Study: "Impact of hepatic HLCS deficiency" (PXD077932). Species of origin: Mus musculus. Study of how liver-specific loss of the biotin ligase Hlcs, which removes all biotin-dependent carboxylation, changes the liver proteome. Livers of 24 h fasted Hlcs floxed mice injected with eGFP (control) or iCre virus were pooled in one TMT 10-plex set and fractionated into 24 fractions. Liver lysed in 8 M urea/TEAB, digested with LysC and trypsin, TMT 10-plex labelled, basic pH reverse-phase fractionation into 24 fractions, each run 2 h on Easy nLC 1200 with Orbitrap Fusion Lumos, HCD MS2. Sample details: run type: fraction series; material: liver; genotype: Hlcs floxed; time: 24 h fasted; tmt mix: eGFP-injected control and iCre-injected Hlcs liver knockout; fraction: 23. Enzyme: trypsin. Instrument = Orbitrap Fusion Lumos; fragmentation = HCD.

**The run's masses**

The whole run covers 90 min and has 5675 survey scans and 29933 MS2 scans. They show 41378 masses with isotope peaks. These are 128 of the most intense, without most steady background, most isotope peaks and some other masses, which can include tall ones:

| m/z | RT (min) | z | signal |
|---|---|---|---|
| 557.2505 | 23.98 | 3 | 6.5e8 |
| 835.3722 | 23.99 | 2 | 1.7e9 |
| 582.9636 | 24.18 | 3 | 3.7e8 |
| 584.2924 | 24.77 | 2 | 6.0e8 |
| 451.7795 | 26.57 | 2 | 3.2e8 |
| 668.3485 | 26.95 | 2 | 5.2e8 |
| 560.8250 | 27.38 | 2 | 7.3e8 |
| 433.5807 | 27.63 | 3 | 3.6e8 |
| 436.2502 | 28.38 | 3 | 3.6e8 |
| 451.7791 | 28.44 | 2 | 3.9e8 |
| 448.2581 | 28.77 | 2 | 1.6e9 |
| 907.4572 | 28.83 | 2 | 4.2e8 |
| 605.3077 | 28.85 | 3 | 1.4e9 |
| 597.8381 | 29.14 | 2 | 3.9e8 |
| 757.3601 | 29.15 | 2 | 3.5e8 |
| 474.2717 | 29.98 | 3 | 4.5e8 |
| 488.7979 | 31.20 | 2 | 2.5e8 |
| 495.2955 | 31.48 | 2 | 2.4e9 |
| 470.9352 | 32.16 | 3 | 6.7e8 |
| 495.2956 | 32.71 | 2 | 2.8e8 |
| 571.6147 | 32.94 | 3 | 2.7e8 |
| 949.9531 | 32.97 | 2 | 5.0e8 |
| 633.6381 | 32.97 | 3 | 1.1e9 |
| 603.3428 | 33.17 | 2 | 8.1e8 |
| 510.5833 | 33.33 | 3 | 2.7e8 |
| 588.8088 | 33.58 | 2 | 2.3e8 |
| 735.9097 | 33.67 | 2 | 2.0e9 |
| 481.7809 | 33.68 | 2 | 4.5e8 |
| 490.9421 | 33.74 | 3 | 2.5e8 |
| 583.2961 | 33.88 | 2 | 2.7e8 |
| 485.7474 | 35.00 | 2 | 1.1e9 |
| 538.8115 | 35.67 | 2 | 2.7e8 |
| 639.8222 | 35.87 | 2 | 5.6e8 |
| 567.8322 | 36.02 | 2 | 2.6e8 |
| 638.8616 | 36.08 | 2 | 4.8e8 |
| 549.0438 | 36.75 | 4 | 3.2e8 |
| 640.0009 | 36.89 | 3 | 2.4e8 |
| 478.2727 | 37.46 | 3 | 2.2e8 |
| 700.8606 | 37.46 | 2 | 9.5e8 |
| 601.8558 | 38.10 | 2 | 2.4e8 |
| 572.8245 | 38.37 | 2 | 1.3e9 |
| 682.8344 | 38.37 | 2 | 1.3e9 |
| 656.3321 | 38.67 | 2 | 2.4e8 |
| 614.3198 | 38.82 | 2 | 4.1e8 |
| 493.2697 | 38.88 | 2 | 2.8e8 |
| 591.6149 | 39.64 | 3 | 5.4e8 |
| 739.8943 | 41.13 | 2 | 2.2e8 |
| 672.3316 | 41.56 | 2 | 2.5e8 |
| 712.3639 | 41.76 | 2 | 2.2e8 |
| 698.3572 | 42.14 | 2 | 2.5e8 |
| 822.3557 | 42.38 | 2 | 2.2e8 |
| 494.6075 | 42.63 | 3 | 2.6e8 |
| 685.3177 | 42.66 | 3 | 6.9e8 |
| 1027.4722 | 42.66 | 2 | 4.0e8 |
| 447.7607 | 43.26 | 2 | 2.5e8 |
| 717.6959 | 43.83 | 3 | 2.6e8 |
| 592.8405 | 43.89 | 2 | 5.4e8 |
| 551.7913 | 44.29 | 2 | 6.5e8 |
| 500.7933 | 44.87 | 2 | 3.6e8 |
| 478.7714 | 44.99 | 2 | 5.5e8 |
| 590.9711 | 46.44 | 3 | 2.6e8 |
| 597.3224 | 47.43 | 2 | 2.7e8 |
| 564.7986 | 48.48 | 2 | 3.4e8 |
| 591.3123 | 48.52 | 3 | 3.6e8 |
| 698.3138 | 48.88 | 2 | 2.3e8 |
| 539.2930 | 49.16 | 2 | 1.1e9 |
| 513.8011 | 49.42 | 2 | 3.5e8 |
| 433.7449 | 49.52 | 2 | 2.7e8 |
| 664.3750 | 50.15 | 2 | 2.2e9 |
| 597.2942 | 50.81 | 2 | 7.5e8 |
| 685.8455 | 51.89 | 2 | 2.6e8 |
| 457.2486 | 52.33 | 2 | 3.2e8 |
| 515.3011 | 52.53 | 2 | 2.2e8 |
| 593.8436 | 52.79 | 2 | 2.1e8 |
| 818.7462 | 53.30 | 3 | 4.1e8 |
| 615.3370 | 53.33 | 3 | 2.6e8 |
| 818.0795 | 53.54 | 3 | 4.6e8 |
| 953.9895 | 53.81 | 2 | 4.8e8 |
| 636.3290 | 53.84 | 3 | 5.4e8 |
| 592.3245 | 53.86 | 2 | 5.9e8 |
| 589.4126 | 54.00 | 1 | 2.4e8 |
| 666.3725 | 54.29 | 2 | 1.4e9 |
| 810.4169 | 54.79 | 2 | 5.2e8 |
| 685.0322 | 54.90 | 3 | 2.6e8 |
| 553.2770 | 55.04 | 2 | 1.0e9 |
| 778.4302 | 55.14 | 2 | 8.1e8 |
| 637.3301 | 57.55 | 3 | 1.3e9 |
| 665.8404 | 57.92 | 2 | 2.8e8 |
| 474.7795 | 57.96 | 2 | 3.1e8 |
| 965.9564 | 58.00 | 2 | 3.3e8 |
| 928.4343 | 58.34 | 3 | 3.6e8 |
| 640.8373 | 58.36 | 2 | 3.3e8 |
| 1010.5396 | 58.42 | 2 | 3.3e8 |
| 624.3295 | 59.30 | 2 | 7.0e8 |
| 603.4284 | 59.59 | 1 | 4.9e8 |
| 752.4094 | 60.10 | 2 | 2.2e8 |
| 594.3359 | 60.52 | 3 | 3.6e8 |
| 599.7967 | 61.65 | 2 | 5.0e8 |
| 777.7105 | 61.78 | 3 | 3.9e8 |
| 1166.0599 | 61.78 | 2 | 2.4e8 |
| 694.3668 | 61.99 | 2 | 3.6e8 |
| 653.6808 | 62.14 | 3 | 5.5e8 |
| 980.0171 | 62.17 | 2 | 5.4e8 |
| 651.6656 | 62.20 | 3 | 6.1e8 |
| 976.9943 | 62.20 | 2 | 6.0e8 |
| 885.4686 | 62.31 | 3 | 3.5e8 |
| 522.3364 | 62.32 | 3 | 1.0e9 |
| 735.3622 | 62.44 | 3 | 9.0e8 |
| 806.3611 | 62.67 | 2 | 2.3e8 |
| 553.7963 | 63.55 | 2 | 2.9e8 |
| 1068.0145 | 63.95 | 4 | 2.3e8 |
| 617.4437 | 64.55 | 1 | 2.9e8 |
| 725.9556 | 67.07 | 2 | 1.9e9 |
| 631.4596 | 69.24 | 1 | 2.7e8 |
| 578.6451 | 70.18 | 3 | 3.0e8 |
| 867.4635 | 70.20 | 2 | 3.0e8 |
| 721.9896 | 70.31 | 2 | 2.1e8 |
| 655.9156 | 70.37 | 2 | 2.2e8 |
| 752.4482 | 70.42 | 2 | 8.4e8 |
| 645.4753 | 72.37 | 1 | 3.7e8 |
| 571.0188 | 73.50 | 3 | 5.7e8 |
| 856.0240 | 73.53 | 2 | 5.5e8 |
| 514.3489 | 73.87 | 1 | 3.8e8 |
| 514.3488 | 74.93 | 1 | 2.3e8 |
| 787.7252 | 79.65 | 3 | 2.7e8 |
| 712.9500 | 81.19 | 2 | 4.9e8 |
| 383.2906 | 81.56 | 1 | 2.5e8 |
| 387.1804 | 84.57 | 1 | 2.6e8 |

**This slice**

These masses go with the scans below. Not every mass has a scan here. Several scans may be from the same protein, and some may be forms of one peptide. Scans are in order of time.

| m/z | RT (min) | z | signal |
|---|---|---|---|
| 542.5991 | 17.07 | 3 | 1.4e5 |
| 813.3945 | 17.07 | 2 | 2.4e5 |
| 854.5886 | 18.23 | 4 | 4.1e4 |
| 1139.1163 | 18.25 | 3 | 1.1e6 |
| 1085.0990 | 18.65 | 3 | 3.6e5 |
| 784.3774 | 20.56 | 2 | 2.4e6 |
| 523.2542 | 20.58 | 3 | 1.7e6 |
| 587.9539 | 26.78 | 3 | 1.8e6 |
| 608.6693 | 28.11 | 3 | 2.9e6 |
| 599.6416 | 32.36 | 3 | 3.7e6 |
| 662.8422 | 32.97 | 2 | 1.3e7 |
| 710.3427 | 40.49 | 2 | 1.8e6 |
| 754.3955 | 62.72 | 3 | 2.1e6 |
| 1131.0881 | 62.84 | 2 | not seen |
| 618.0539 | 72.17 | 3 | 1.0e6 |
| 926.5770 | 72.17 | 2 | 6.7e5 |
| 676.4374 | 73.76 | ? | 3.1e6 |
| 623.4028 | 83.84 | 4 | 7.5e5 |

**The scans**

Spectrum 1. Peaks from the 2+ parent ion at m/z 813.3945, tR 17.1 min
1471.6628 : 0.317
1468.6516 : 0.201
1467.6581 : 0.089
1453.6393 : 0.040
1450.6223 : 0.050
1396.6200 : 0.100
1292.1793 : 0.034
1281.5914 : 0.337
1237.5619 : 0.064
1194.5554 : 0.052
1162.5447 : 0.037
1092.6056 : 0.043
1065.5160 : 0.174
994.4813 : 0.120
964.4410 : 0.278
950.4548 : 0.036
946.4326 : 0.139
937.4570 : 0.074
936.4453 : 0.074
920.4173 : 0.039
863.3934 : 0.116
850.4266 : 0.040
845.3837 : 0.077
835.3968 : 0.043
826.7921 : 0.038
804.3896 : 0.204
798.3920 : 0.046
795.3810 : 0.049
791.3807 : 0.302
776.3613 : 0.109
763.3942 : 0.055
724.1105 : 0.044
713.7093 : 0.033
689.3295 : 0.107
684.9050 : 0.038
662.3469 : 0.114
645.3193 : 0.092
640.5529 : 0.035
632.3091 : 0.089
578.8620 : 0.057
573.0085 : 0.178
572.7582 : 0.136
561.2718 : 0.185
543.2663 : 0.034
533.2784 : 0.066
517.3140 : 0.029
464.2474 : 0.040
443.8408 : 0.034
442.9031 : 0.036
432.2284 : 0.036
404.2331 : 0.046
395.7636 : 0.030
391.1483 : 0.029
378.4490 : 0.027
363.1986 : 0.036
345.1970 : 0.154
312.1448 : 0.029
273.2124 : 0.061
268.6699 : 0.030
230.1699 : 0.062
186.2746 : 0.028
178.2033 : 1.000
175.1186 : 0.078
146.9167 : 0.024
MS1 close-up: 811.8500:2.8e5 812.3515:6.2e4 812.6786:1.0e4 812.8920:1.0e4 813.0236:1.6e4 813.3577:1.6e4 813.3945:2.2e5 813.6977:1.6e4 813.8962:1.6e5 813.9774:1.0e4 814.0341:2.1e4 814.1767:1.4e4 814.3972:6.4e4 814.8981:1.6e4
Peaks accounted for: y13 = 1281.59, b8 = 964.44, prec-H2O(2+) = 804.39, b3 = 561.27, y11 = 1065.52, b1 = 345.20, b8-H2O = 946.43, y10 = 994.48, b7 = 863.39, y6 = 662.35, b6 = 776.36, b5 = 689.33, y6-NH3 = 645.32, b4 = 632.31, y1 = 175.12, b7-H2O = 845.38, a8 = 936.45, y9 = 937.46, a3 = 533.28, cleaved tag = 230.17, y7 = 763.39, y12 = 1194.56, a2 = 404.23, a7 = 835.40, y4 = 464.25, y8 = 850.43, b10 = 1162.54, b2 = 432.23, y3 = 363.20, b3-H2O = 543.27
Call: [TMT6plex]-DSEAGSSTPTTSTR (confidence 0.99)
Source protein: SWI/SNF-related matrix-associated actin-dependent regulator of chromatin subfamily A member 4 (Smarca4, Q3TKT4)

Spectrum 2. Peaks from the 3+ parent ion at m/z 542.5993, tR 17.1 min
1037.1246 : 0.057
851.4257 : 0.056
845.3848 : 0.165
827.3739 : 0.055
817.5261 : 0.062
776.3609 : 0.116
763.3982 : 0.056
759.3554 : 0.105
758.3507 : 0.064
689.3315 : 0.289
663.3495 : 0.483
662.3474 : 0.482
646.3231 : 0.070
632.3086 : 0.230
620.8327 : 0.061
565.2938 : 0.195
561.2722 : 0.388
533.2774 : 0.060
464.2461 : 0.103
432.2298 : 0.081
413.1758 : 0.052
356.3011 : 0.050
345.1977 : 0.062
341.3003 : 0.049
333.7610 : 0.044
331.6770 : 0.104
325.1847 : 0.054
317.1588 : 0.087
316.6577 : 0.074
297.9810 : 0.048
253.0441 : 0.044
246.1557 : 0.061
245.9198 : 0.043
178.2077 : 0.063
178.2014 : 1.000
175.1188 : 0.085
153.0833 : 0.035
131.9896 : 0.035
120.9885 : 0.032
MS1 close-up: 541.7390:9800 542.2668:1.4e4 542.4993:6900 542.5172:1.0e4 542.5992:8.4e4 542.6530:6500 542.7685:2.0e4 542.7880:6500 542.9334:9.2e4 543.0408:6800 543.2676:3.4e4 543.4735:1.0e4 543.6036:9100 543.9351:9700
Same neutral mass as scan 1, in a different charge state and at about the same time. The peaks in common include scan 1's b3, b4, b5, b6, y1, y4, y6 and y7.
Peaks accounted for: y6 = 662.35, b3 = 561.27, b5 = 689.33, b4 = 632.31, y5 = 565.29, b7-H2O = 845.38, b6 = 776.36, y6(2+) = 331.68, y4 = 464.25, y1 = 175.12, b2 = 432.23, b6-H2O = 758.35, b1 = 345.20, a3 = 533.28, y7 = 763.40
Call: [TMT6plex]-DSEAGSSTPTTSTR (confidence 0.99)
Source protein: SWI/SNF-related matrix-associated actin-dependent regulator of chromatin subfamily A member 4 (Smarca4, Q3TKT4)

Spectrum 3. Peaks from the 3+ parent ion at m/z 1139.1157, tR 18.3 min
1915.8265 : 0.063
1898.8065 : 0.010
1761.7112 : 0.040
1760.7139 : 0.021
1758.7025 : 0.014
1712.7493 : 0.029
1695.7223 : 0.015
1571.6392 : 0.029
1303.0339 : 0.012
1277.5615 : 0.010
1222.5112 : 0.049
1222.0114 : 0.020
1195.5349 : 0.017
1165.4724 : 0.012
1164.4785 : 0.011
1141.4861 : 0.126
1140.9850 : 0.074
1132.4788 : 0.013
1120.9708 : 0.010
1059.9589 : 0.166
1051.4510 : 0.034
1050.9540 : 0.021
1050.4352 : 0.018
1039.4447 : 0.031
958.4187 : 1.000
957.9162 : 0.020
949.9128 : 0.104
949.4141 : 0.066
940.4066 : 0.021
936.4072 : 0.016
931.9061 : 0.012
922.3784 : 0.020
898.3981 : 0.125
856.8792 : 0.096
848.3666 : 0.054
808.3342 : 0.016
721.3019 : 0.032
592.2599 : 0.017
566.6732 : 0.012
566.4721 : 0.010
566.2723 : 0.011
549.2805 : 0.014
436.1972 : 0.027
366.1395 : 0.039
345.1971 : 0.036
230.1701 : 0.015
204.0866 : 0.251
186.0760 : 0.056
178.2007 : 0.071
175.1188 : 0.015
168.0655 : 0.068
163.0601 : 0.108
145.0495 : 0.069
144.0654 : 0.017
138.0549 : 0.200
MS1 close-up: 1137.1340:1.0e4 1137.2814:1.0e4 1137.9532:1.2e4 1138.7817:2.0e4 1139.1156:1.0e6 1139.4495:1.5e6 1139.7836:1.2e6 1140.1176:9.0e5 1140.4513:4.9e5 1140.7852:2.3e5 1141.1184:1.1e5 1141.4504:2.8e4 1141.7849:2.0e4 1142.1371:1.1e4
Peaks accounted for: Y1(2+) = 958.42, ox HexNAc = 204.09, ox HexNAc fragment = 138.05, Y2(2+) = 1059.96, Y3(2+) 13C = 1141.49, Y0(2+) = 856.88, Y3(2+) = 1140.99, ox HexNAc-2H2O = 168.07, Y1 = 1915.83, ox HexNAc-H2O = 186.08, Y4(2+) 13C = 1222.51, ox HexHexNAc = 366.14, b1 = 345.20, b4 = 721.30, Y0 = 1712.75, y3 = 436.20, b6 = 922.38, Y4(2+) = 1222.01, b7 = 1050.44, b3 = 592.26, ox HexNAc fragment = 144.07, b5 = 808.33, cleaved tag = 230.17, y1 = 175.12, y4 = 549.28, Y5(2+) = 1303.03, b8 13C = 1165.47, b8 = 1164.48, b9 = 1277.56
Call: [TMT6plex]-DSC[Carbamidomethyl]ESNQN[Glycan:HexNAc2Hex8]ITC[Carbamidomethyl]R (confidence 0.90)
Source protein: Integrin alpha-1 (Itga1, Q3V3R4)

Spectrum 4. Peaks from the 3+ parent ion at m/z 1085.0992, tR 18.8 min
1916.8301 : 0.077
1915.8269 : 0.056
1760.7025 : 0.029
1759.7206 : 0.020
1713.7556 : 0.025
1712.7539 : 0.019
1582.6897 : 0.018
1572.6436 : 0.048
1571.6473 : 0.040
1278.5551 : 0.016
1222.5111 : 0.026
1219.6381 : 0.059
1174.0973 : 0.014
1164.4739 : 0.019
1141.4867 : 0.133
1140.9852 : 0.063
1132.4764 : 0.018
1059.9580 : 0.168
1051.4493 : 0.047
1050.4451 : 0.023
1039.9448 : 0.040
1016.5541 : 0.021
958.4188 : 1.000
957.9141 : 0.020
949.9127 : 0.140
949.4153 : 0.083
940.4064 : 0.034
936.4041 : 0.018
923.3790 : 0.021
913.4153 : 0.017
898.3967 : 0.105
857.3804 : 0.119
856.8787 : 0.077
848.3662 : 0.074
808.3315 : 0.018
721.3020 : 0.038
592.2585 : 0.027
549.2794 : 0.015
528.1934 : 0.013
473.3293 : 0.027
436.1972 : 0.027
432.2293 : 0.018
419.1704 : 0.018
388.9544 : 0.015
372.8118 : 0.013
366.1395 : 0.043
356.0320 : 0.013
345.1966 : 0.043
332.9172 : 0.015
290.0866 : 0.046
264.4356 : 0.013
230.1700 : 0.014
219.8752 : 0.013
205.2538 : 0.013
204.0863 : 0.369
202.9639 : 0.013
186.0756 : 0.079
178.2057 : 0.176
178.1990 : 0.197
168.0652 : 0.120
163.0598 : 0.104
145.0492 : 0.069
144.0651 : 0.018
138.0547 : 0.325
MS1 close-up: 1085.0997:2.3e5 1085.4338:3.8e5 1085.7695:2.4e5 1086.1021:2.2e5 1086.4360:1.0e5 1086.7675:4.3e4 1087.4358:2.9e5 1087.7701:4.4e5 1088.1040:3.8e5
Peaks accounted for: Y1(2+) = 958.42, ox HexNAc = 204.09, ox HexNAc fragment = 138.05, Y2(2+) = 1059.96, Y3(2+) 13C = 1141.49, ox HexNAc-2H2O = 168.07, Y0(2+) 13C = 857.38, ox HexNAc-H2O = 186.08, Y1 13C = 1916.83, Y0(2+) = 856.88, Y3(2+) = 1140.99, Y1 = 1915.83, b1 = 345.20, ox HexHexNAc = 366.14, b4 = 721.30, b3 = 592.26, y3 = 436.20, Y0 13C = 1713.76, b7 = 1050.45, Y0 = 1712.75, b8 = 1164.47, y3-NH3 = 419.17, b2 = 432.23, b5 = 808.33, ox HexNAc fragment = 144.07, y4 = 549.28, cleaved tag = 230.17, ox Hex2HexNAc = 528.19
Call: [TMT6plex]-DSC[Carbamidomethyl]ESNQN[Glycan:HexNAc2Hex7]ITC[Carbamidomethyl]R (confidence 0.90)
Source protein: Integrin alpha-1 (Itga1, Q3V3R4)

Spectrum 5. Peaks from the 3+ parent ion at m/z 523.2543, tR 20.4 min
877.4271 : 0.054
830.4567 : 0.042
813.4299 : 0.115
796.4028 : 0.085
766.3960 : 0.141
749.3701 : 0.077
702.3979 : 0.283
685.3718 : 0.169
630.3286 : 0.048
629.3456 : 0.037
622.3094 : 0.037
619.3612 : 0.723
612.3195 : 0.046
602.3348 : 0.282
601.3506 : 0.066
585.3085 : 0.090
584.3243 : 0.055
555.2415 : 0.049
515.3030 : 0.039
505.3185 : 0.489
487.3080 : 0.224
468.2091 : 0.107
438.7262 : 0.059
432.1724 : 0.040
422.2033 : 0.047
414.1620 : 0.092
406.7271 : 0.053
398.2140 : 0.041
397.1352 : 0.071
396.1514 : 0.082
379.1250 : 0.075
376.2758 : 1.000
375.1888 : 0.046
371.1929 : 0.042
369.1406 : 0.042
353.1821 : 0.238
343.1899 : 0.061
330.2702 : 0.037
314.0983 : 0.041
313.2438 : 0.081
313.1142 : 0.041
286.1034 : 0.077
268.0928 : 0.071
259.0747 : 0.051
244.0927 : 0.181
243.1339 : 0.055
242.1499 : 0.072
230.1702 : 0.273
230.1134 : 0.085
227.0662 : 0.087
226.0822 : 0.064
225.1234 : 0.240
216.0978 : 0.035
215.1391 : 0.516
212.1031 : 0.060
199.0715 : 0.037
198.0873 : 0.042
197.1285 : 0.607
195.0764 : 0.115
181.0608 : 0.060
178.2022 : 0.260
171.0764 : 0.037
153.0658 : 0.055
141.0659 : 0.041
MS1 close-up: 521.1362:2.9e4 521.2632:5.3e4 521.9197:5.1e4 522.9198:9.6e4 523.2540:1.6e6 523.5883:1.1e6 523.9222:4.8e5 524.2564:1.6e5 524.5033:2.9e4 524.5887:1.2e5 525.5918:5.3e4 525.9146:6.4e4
Peaks accounted for: y1 = 376.28, y3 = 619.36, a2 = 215.14, y2 = 505.32, y4-CH4SO = 702.40, y3-NH3 = 602.33, cleaved tag = 230.17, b2-H2O = 225.12, b3-H2O = 353.18, y2-H2O = 487.31, internal-QD = 244.09, y4 = 766.40, b4-H2O = 468.21, internal-TQ = 230.11, y4-NH3 = 749.37, internal-LQ = 242.15, y3-H2O = 601.35, internal-TQ-H2O = 212.10, y5-H2O(2+) = 438.73, b2 = 243.13, y5-NH3 = 877.43, b5-H2O = 555.24, y4-NH3(2+) = 375.19, b3 = 371.19, y5-CH4SO = 830.46, internal-QDST = 432.17, internal-QD-CO = 216.10
Call: ELQDSTQM[Oxidation]NEK[TMT6plex] (confidence 0.99)
Source protein: Cullin-2 (Cul2, Q9D4H8)

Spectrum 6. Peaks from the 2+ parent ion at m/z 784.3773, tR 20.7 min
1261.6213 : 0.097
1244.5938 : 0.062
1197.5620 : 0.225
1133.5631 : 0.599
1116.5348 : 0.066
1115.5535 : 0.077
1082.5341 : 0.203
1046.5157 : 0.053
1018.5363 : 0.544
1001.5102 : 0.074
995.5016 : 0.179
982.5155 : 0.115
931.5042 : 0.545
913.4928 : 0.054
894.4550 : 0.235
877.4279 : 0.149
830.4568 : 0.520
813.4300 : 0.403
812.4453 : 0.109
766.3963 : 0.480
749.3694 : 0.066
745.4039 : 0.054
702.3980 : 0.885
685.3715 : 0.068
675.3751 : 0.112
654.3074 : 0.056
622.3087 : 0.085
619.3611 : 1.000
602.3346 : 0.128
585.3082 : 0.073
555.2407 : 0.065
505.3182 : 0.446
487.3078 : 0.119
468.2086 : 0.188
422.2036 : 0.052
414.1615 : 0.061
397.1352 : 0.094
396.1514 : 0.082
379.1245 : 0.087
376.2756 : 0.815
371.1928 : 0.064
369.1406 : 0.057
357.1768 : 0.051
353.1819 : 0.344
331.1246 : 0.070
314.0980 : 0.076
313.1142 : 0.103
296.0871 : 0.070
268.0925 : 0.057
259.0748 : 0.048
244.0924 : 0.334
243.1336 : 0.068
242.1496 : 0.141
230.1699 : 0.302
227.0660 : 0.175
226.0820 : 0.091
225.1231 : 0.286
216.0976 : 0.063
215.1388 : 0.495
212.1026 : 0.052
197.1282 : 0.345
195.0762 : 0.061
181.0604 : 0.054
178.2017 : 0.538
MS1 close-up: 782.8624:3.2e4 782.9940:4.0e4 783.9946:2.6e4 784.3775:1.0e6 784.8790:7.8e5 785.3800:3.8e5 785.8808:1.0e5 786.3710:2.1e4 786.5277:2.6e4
The same neutral mass as scan 5, at another charge and at about the same time. Recurring here: scan 5's b2, b3, y1, y2, y3 and y4.
Peaks accounted for: y3 = 619.36, y4-CH4SO = 702.40, y1 = 376.28, y8-CH4SO = 1133.56, y6-CH4SO = 931.50, y7-CH4SO = 1018.54, y5-CH4SO = 830.46, a2 = 215.14, y4 = 766.40, y2 = 505.32, b3-H2O = 353.18, internal-QD = 244.09, cleaved tag = 230.17, b2-H2O = 225.12, y5 = 894.46, y8 = 1197.56, y7 = 1082.53, b4-H2O = 468.21, y6 = 995.50, y5-NH3 = 877.43, internal-LQ = 242.15, y3-NH3 = 602.33, y2-H2O = 487.31, internal-QDS-H2O = 313.11, y9-CH4SO = 1261.62, internal-QDS = 331.12, b2 = 243.13, y4-NH3 = 749.37, b5-H2O = 555.24, b3 = 371.19, internal-QD-CO = 216.10, y9-H2O(2+) = 654.31, internal-LQD = 357.18
Call: ELQDSTQM[Oxidation]NEK[TMT6plex] (confidence 0.99)
Source protein: Cullin-2 (Cul2, Q9D4H8)

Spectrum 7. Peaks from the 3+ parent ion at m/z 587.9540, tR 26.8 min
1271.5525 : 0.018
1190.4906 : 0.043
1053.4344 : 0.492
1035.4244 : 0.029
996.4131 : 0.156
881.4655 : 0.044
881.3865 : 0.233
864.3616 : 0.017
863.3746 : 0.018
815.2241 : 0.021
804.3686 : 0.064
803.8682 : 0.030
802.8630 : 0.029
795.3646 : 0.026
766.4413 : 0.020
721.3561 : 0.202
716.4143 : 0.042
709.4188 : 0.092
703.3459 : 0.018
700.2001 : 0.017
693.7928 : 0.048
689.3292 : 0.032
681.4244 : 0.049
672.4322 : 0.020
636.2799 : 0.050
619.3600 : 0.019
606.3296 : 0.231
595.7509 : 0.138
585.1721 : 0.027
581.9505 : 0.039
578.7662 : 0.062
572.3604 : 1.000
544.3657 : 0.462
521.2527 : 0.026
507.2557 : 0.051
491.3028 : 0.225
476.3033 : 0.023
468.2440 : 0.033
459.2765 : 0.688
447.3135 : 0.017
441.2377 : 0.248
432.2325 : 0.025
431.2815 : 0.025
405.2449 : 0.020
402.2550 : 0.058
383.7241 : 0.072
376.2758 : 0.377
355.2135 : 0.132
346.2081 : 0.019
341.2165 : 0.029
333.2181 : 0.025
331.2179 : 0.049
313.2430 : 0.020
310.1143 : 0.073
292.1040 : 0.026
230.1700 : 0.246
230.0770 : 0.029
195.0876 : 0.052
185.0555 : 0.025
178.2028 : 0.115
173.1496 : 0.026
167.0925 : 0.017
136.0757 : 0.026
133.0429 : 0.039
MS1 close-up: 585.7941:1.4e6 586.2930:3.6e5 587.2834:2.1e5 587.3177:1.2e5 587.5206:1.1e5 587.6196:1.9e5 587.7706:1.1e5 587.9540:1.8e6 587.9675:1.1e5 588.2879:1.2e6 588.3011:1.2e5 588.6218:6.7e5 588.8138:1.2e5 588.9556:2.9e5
Peaks accounted for: b4 = 572.36, b3 = 459.28, y7 = 1053.43, a4 = 544.37, y1 = 376.28, b7(2+) = 441.24, cleaved tag = 230.17, y5 = 881.39, y3 = 606.33, y2 = 491.30, y4 = 721.36, y6 = 996.41, y8(2+) = 595.75, b5(2+) = 355.21, b5 = 709.42, internal-HGD = 310.11, b6(2+) = 383.72, b9(2+) = 578.77, b2 = 402.26, internal-HG = 195.09, b10(2+) = 636.28, a5 = 681.42, b1 = 331.22, b11(2+) = 693.79, b7 = 881.47, y8 = 1190.49, Imm-C(cam) = 133.04, prec-H2O(3+) = 581.95, y7-H2O = 1035.42, b8(2+) = 521.25, b7-H2O(2+) = 432.23, a3 = 431.28, b6 = 766.44, b5-H2O(2+) = 346.21, y4-H2O = 703.35, b10 = 1271.55, y5-H2O = 863.37, internal-HG-CO = 167.09, y5-NH3 = 864.36
Call: [TMT6plex]-TAGIHGDC[Carbamidomethyl]DDDK[TMT6plex] (confidence 0.99)
Source protein: Zinc finger protein-like 1 (Zfpl1, Q9DB43)

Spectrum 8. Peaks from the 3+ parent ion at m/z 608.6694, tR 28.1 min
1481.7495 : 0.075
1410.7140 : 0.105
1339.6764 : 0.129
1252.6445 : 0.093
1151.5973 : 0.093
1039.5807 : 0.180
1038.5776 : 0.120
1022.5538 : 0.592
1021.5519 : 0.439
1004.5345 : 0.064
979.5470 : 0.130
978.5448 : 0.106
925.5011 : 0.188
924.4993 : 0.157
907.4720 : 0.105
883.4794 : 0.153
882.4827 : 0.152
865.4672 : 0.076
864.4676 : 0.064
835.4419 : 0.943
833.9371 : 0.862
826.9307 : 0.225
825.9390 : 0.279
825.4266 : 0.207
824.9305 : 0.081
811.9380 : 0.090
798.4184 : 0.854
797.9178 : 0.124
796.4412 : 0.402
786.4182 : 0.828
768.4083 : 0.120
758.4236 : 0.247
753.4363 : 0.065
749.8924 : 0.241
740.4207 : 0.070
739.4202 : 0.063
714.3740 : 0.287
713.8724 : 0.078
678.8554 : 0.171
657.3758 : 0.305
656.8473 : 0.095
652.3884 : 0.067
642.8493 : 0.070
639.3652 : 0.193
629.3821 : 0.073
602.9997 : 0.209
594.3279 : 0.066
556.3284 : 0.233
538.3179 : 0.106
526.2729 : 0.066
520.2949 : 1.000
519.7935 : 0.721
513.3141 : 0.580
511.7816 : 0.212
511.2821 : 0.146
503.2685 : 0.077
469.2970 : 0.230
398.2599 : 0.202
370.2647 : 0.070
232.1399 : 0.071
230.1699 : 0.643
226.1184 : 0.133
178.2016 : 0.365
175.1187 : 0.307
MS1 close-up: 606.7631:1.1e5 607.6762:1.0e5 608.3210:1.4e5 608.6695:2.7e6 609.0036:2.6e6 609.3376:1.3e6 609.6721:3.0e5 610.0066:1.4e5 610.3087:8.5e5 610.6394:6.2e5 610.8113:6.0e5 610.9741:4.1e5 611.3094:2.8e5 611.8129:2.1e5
Peaks accounted for: b6 = 786.42, y10(2+) = 519.79, cleaved tag = 230.17, y5 = 513.31, y10-NH3 = 1021.55, y8-NH3 = 796.44, y1 = 175.12, b5 = 657.38, a6 = 758.42, b4 = 556.33, b3 = 469.30, b2 = 398.26, b5-H2O = 639.37, y9-NH3 = 924.50, b7 = 883.48, y10-NH3(2+) = 511.28, y10 = 1038.58, b6-H2O = 768.41, b4-H2O = 538.32, y14(2+) = 713.87, b7-H2O = 865.47, a5 = 629.38, y2 = 232.14, a2 = 370.26, y6-NH3 = 652.39, internal-PQGSR = 526.27, y7-NH3 = 739.42
Call: [TMT6plex]-PAASTEPQGSRPALGR (confidence 0.99)
Source protein: START domain-containing protein 10 (Stard10, Q9JMD3)

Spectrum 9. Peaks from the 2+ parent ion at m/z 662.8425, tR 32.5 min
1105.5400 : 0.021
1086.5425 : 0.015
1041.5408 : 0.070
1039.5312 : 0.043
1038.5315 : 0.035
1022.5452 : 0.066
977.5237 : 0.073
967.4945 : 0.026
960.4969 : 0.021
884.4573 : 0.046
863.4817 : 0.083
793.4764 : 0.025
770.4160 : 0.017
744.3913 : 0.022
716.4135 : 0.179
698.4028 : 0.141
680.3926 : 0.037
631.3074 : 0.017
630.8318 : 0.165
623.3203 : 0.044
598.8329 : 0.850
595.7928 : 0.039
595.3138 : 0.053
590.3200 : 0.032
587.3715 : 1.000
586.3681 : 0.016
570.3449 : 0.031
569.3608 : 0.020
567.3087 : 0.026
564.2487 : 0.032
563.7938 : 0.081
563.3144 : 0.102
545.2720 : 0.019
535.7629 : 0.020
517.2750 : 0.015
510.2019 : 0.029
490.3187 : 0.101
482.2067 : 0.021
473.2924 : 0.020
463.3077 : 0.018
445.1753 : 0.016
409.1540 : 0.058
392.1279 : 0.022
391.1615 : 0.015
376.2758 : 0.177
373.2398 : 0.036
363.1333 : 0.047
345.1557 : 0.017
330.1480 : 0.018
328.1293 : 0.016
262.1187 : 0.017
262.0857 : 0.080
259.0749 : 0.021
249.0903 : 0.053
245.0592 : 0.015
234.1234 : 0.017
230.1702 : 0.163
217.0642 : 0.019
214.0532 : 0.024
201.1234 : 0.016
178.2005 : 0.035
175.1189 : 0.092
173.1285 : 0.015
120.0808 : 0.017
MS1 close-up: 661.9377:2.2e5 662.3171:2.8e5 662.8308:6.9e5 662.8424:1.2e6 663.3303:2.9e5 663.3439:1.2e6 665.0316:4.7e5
Peaks accounted for: y3 = 587.37, y4 = 716.41, y1 = 376.28, cleaved tag = 230.17, y4-H2O = 698.40, y2 = 490.32, y5 = 863.48, internal-M[Oxidation]N = 262.09, y6 = 977.52, internal-M[Oxidation]NF = 409.15, internal-TM[Oxidation] = 249.09, internal-TM[Oxidation]N = 363.13, y3-NH3 = 570.34, internal-TM[Oxidation]NF = 510.20, y6-NH3 = 960.50, y2-NH3 = 473.29, y3-H2O = 569.36, b5-CH4SO = 545.27, b3-H2O = 330.15, Imm-F = 120.08, internal-NF = 262.12, internal-NF-CO = 234.12, b2 = 201.12, b4-NH3 = 445.18, internal-NFE = 391.16, a2 = 173.13
Call: VTM[Oxidation]NFEPNK[TMT6plex] (confidence 0.99)
Source protein: Integrin alpha-1 (Itga1, Q3V3R4)

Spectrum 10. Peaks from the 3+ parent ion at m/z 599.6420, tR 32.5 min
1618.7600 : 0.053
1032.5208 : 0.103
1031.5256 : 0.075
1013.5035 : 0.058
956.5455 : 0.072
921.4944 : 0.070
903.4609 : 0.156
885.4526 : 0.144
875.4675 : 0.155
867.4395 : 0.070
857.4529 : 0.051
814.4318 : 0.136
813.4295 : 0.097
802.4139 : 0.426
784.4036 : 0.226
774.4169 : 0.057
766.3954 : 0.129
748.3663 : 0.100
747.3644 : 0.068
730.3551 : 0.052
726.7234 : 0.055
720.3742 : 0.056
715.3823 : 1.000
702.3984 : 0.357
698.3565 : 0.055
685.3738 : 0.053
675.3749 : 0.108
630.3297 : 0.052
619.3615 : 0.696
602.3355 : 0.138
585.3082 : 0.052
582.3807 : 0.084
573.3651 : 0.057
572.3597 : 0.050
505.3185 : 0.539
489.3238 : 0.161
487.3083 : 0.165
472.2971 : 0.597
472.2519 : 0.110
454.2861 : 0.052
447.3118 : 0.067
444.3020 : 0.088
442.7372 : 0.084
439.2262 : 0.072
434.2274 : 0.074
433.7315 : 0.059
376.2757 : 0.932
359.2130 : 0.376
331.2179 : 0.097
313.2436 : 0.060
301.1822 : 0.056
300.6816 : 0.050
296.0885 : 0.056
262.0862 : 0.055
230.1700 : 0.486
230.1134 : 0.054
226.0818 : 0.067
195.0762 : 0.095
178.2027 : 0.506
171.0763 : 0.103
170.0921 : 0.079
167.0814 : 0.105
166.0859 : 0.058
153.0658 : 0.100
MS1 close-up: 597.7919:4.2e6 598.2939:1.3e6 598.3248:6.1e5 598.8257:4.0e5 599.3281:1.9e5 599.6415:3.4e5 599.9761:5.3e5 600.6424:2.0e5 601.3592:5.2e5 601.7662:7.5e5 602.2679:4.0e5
Compared with scan 5, this peptide measures about 229.16 Da heavier. Recurring here: that scan's y1, y2, y3 and y4. Moved by the same mass: scan 5's b2 to 472.30.
Peaks accounted for: b4 = 715.38, y1 = 376.28, y3 = 619.36, b2 = 472.30, y2 = 505.32, cleaved tag = 230.17, b5 = 802.41, b1 = 359.21, y4-CH4SO = 702.40, b5-H2O = 784.40, y2-H2O = 487.31, b6 = 903.46, a6 = 875.47, b6-H2O = 885.45, y3-NH3 = 602.34, y4 = 766.40, a1 = 331.22, a2 = 444.30, b7 = 1031.53, b7-H2O = 1013.50, a5 = 774.42, y3-H2O(2+) = 301.18, b4-NH3 = 698.36, internal-M[Oxidation]N = 262.09, internal-TQ = 230.11, b2-H2O = 454.29, a3 = 572.36
Call: [TMT6plex]-ELQDSTQM[Oxidation]NEK[TMT6plex] (confidence 0.99)
Source protein: Cullin-2 (Cul2, Q9D4H8)

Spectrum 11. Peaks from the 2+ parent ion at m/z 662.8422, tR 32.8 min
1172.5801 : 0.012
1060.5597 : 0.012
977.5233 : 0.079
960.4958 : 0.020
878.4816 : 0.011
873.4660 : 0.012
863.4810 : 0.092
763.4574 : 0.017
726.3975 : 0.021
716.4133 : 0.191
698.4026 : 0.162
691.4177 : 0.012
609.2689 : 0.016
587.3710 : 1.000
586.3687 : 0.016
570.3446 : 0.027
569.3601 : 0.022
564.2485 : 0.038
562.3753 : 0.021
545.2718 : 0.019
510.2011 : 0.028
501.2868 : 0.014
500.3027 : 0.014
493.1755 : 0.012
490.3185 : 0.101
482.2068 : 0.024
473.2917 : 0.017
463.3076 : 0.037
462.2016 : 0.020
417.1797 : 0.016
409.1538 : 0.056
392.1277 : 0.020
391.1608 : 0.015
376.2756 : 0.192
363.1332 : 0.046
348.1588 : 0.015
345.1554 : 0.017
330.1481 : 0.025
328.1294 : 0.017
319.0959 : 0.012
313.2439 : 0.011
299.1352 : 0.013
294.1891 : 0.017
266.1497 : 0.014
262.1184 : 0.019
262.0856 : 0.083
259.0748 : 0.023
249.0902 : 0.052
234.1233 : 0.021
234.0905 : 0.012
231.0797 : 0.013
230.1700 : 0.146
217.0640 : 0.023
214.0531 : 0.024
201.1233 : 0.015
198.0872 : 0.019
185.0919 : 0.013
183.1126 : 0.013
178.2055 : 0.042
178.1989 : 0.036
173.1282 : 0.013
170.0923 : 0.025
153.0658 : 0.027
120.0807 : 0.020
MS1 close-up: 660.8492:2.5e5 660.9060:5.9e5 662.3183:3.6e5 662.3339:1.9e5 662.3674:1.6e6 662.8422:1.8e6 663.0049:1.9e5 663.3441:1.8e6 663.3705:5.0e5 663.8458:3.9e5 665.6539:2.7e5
The same precursor as scan 9 and at about the same time. Recurring here: that scan's b2, y1, y2, y3, y4, y5 and y6.
Peaks accounted for: y3 = 587.37, y1 = 376.28, y4 = 716.41, y4-H2O = 698.40, cleaved tag = 230.17, y2 = 490.32, y5 = 863.48, internal-M[Oxidation]N = 262.09, y6 = 977.52, internal-M[Oxidation]NF = 409.15, internal-TM[Oxidation] = 249.09, internal-TM[Oxidation]N = 363.13, internal-TM[Oxidation]NF = 510.20, y3-NH3 = 570.34, b3-H2O = 330.15, y3-H2O = 569.36, internal-NF-CO = 234.12, Imm-F = 120.08, b4 = 462.20, y6-NH3 = 960.50, b5-CH4SO = 545.27, internal-NF = 262.12, y2-NH3 = 473.29, b5 = 609.27, internal-NFE = 391.16, b2 = 201.12, b3 = 348.16, a2 = 173.13, internal-TM[Oxidation]-H2O = 231.08, b2-H2O = 183.11, y7-CH4SO = 1060.56, internal-M[Oxidation]N-CO = 234.09
Call: VTM[Oxidation]NFEPNK[TMT6plex] (confidence 0.99)
Source protein: Integrin alpha-1 (Itga1, Q3V3R4)

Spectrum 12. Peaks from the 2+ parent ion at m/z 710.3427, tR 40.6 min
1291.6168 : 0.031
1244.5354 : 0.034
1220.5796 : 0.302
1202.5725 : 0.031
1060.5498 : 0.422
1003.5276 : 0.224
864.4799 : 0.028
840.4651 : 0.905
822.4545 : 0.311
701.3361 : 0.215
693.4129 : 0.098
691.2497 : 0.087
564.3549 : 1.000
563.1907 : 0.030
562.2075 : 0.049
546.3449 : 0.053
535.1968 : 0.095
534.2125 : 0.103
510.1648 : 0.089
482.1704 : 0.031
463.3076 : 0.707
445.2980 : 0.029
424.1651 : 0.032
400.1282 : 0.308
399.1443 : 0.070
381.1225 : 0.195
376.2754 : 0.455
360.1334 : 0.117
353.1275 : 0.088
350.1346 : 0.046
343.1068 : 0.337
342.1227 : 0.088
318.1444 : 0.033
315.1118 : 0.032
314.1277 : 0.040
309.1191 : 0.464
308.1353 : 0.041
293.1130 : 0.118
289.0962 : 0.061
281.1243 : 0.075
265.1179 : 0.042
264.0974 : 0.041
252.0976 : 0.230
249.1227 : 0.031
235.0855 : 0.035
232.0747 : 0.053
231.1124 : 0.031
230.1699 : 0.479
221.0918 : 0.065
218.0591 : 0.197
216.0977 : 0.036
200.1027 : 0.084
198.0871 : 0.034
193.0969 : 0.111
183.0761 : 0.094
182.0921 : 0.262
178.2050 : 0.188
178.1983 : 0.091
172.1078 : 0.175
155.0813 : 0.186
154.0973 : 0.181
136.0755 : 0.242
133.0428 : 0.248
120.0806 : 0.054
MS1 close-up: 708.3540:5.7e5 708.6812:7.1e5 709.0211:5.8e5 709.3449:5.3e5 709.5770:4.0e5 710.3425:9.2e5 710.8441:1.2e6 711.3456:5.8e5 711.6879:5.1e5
Peaks accounted for: y3 = 564.35, y5 = 840.47, y2 = 463.31, cleaved tag = 230.17, y1 = 376.28, y7 = 1060.55, b3-NH3 = 343.11, y5-H2O = 822.45, b4-NH3 = 400.13, y8 = 1220.58, b2-H2O = 182.09, Imm-C(cam) = 133.04, Imm-Y = 136.08, y6 = 1003.53, prec-H2O(2+) = 701.34, internal-C[Carbamidomethyl]G = 218.06, internal-C[Carbamidomethyl]GY = 381.12, a2 = 172.11, internal-YE = 293.11, b3 = 360.13, internal-GY-CO = 193.10, y4-H2O = 693.41, b2-NH3 = 183.08, internal-C[Carbamidomethyl]GYE = 510.16, b3-H2O = 342.12, b6-H2O = 691.25, b2 = 200.10, b4-H2O = 399.14, internal-GY = 221.09, internal-AC[Carbamidomethyl]G = 289.10, Imm-F = 120.08, y3-H2O = 546.34, internal-AC[Carbamidomethyl] = 232.07, b5-H2O = 562.21, internal-GYE = 350.13, internal-YE-CO = 265.12, internal-FT = 249.12, y9 = 1291.62, internal-FT-H2O = 231.11, y8-H2O = 1202.57, b5-NH3 = 563.19, y2-H2O = 445.30
Call: QAC[Carbamidomethyl]GYEFTSK[TMT6plex] (confidence 0.99)
Source protein: Cullin-2 (Cul2, Q9D4H8)

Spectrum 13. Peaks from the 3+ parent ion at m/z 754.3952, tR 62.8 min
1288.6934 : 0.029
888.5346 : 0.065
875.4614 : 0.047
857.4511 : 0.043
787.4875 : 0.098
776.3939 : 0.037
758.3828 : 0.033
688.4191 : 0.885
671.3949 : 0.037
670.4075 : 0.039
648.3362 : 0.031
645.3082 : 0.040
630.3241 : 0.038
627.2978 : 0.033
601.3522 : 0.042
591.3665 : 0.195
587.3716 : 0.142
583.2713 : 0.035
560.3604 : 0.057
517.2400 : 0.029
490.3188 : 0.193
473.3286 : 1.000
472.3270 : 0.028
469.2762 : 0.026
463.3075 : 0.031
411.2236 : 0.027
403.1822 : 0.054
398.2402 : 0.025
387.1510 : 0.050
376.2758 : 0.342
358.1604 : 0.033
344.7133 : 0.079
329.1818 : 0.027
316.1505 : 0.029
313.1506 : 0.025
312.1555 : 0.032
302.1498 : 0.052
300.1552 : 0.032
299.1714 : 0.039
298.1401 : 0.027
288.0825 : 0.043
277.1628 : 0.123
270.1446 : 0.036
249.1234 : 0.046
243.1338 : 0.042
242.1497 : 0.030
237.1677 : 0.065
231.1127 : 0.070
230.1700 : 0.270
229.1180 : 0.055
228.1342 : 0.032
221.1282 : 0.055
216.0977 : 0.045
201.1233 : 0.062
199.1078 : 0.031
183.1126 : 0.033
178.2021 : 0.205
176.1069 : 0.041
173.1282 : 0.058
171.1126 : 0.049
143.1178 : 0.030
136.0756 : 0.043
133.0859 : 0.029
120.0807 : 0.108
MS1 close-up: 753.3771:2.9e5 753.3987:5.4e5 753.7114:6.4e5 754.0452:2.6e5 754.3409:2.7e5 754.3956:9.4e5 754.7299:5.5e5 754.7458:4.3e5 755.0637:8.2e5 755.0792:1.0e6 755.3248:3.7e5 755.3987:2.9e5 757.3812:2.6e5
Peaks accounted for: y4 = 688.42, y1 = 376.28, cleaved tag = 230.17, y3 = 591.37, y2 = 490.32, y4(2+) = 344.71, y6 = 888.53, b4 = 403.18, b6 = 645.31, y4-H2O = 670.41, y4-NH3 = 671.39, b3-H2O = 270.14, internal-DLE = 358.16, b6-H2O = 627.30, internal-GEI = 300.16, internal-SLD = 316.15, internal-SLD-H2O = 298.14, internal-PTN = 313.15
Call: SSLDLEVGEIASDGSIPTNK[TMT6plex] (confidence 0.90)
Source protein: Intermembrane lipid transfer protein VPS13C (Vps13c, Q8BX70)

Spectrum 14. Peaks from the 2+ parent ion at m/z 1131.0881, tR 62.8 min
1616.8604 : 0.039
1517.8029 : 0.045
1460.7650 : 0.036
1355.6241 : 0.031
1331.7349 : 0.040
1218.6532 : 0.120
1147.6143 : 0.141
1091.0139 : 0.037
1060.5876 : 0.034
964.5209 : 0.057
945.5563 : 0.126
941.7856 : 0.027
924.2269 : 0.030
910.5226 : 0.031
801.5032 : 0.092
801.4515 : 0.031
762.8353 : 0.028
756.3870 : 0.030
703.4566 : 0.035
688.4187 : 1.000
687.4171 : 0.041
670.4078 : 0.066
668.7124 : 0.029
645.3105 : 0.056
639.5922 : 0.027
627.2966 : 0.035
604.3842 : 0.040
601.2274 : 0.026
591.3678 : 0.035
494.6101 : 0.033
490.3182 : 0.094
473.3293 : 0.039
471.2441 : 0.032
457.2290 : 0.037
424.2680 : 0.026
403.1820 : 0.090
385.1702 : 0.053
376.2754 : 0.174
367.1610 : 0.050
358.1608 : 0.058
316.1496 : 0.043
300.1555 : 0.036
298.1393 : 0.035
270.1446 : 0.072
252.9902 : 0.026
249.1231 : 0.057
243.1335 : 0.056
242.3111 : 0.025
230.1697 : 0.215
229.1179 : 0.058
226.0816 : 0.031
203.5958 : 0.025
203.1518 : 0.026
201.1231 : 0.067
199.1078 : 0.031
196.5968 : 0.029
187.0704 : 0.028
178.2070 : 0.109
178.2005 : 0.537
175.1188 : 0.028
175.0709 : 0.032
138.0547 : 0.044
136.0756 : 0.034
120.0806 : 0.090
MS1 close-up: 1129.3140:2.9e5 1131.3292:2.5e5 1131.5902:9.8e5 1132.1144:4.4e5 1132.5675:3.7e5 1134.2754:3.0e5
The same neutral mass as scan 13, at another charge and at about the same time. Recurring here: that scan's b4, b6, y1, y2, y3 and y4.
Peaks accounted for: y4 = 688.42, cleaved tag = 230.17, y1 = 376.28, y9 = 1147.61, y7 = 945.56, y10 = 1218.65, y2 = 490.32, y5 = 801.50, b4 = 403.18, b3-H2O = 270.14, internal-SL = 201.12, y4-H2O = 670.41, internal-DLE = 358.16, internal-LD = 229.12, b6 = 645.31, internal-LE = 243.13, b4-H2O = 385.17, y13 = 1517.80, internal-SLD = 316.15, y11 = 1331.73, y14 = 1616.86, internal-DLEV = 457.23, internal-GEI = 300.16, internal-SLD-H2O = 298.14, y3 = 591.37, b6-H2O = 627.30, y8 = 1060.59, b2 = 175.07, internal-LDLE = 471.24, b14-H2O = 1355.62, internal-PT = 199.11, internal-GE = 187.07
Call: SSLDLEVGEIASDGSIPTNK[TMT6plex] (confidence 0.99)
Source protein: Intermembrane lipid transfer protein VPS13C (Vps13c, Q8BX70)

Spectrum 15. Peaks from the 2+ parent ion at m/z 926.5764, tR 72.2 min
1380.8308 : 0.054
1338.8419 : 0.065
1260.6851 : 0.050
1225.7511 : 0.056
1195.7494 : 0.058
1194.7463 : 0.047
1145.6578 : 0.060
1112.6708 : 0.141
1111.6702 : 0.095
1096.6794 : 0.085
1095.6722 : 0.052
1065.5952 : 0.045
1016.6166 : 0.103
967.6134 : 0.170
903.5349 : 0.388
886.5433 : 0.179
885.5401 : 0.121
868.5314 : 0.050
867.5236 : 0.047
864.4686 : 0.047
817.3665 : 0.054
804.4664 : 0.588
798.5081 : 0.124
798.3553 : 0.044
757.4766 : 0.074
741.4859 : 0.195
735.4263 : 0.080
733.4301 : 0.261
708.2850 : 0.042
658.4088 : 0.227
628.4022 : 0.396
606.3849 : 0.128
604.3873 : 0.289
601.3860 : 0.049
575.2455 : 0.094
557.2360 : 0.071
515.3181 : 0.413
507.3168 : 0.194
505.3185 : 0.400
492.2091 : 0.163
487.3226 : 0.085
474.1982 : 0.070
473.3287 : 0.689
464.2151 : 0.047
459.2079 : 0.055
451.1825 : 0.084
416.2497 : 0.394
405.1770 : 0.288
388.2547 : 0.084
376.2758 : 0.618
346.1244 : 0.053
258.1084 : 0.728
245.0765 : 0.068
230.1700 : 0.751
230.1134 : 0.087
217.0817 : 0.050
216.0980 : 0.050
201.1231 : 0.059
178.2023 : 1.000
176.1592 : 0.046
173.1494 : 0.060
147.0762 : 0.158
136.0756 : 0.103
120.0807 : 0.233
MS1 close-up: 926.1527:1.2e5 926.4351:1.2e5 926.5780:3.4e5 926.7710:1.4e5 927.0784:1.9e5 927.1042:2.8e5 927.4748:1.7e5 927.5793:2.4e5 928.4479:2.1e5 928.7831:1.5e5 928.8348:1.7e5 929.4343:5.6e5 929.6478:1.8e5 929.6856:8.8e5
Peaks accounted for: cleaved tag = 230.17, y2 = 473.33, y1 = 376.28, b2 = 515.32, b3 = 628.40, b1 = 416.25, y4 = 658.41, b4 = 741.49, y7 = 967.61, b5 = 798.51, b6 = 885.54, y9 = 1111.67, a2 = 487.32, a1 = 388.25, y5 = 757.48, b9 13C = 1195.75, b8 = 1095.67, b6-H2O 13C = 868.53, y3 = 601.39, b6-H2O = 867.52, b9 = 1194.75
Call: [TMT6plex]-WVLIGSPLVGQPK[TMT6plex] (confidence 0.99)
Source protein: Integrin alpha-1 (Itga1, Q3V3R4)

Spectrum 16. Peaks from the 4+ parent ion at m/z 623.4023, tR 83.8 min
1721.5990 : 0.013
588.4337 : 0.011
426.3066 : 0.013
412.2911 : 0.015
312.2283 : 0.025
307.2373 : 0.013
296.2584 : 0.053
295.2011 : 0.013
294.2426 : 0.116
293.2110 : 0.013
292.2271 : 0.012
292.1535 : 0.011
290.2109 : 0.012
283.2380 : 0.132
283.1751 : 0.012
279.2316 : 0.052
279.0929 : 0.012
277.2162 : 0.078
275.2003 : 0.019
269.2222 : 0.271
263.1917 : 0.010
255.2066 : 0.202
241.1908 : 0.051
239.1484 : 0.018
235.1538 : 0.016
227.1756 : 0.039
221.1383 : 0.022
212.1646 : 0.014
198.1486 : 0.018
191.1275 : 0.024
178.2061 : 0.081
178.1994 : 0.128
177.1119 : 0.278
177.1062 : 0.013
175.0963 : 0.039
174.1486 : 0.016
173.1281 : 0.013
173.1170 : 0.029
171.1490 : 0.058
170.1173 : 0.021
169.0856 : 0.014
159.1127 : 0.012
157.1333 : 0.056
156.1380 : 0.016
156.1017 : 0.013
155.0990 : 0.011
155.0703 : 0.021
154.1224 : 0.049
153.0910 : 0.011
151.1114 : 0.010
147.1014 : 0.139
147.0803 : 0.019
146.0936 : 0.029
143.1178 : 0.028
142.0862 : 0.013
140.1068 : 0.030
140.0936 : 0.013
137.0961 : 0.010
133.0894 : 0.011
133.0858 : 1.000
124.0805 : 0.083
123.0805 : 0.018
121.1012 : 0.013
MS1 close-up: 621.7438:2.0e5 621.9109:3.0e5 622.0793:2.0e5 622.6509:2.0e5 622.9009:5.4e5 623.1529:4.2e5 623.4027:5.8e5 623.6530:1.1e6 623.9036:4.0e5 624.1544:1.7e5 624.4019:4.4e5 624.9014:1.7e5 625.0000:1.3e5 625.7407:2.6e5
Peaks accounted for: none made
Call: no reliable match

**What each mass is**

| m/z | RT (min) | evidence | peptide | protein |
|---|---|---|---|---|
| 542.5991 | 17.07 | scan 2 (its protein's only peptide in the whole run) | [TMT6plex]-DSEAGSSTPTTSTR | Smarca4 (rests on one peptide) |
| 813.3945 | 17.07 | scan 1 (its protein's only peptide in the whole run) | [TMT6plex]-DSEAGSSTPTTSTR | Smarca4 (rests on one peptide) |
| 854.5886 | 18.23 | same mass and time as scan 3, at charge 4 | [TMT6plex]-DSC[Carbamidomethyl]ESNQN[Glycan:HexNAc2Hex8]ITC[Carbamidomethyl]R | Itga1 |
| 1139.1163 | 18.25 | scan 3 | [TMT6plex]-DSC[Carbamidomethyl]ESNQN[Glycan:HexNAc2Hex8]ITC[Carbamidomethyl]R | Itga1 |
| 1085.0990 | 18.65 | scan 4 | [TMT6plex]-DSC[Carbamidomethyl]ESNQN[Glycan:HexNAc2Hex7]ITC[Carbamidomethyl]R | Itga1 |
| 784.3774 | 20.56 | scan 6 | ELQDSTQM[Oxidation]NEK[TMT6plex] | Cul2 |
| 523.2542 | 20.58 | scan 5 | ELQDSTQM[Oxidation]NEK[TMT6plex] | Cul2 |
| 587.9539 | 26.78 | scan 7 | [TMT6plex]-TAGIHGDC[Carbamidomethyl]DDDK[TMT6plex] | Zfpl1 |
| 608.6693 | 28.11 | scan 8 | [TMT6plex]-PAASTEPQGSRPALGR | Stard10 |
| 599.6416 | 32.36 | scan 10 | [TMT6plex]-ELQDSTQM[Oxidation]NEK[TMT6plex] | Cul2 |
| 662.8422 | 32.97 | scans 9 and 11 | VTM[Oxidation]NFEPNK[TMT6plex] | Itga1 |
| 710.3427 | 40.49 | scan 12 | QAC[Carbamidomethyl]GYEFTSK[TMT6plex] | Cul2 |
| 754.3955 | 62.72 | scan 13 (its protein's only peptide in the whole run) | SSLDLEVGEIASDGSIPTNK[TMT6plex] | Vps13c (rests on one peptide) |
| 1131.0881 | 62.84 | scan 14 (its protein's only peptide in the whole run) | SSLDLEVGEIASDGSIPTNK[TMT6plex] | Vps13c (rests on one peptide) |
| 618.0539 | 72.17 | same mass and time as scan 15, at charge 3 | [TMT6plex]-WVLIGSPLVGQPK[TMT6plex] | Itga1 |
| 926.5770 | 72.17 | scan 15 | [TMT6plex]-WVLIGSPLVGQPK[TMT6plex] | Itga1 |
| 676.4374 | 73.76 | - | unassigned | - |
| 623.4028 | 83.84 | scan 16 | unassigned | - |

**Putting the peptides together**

- Scans 3, 4, 9, 11 and 15: 3 peptides of Integrin alpha-1 (Itga1, Q3V3R4). These scans cover residues 61-73, 671-679 and 875-886 of its 1179 residues.
- Scans 5, 6, 10 and 12: 2 peptides of Cullin-2 (Cul2, Q9D4H8). These scans cover residues 463-472 and 598-608 of its 745 residues.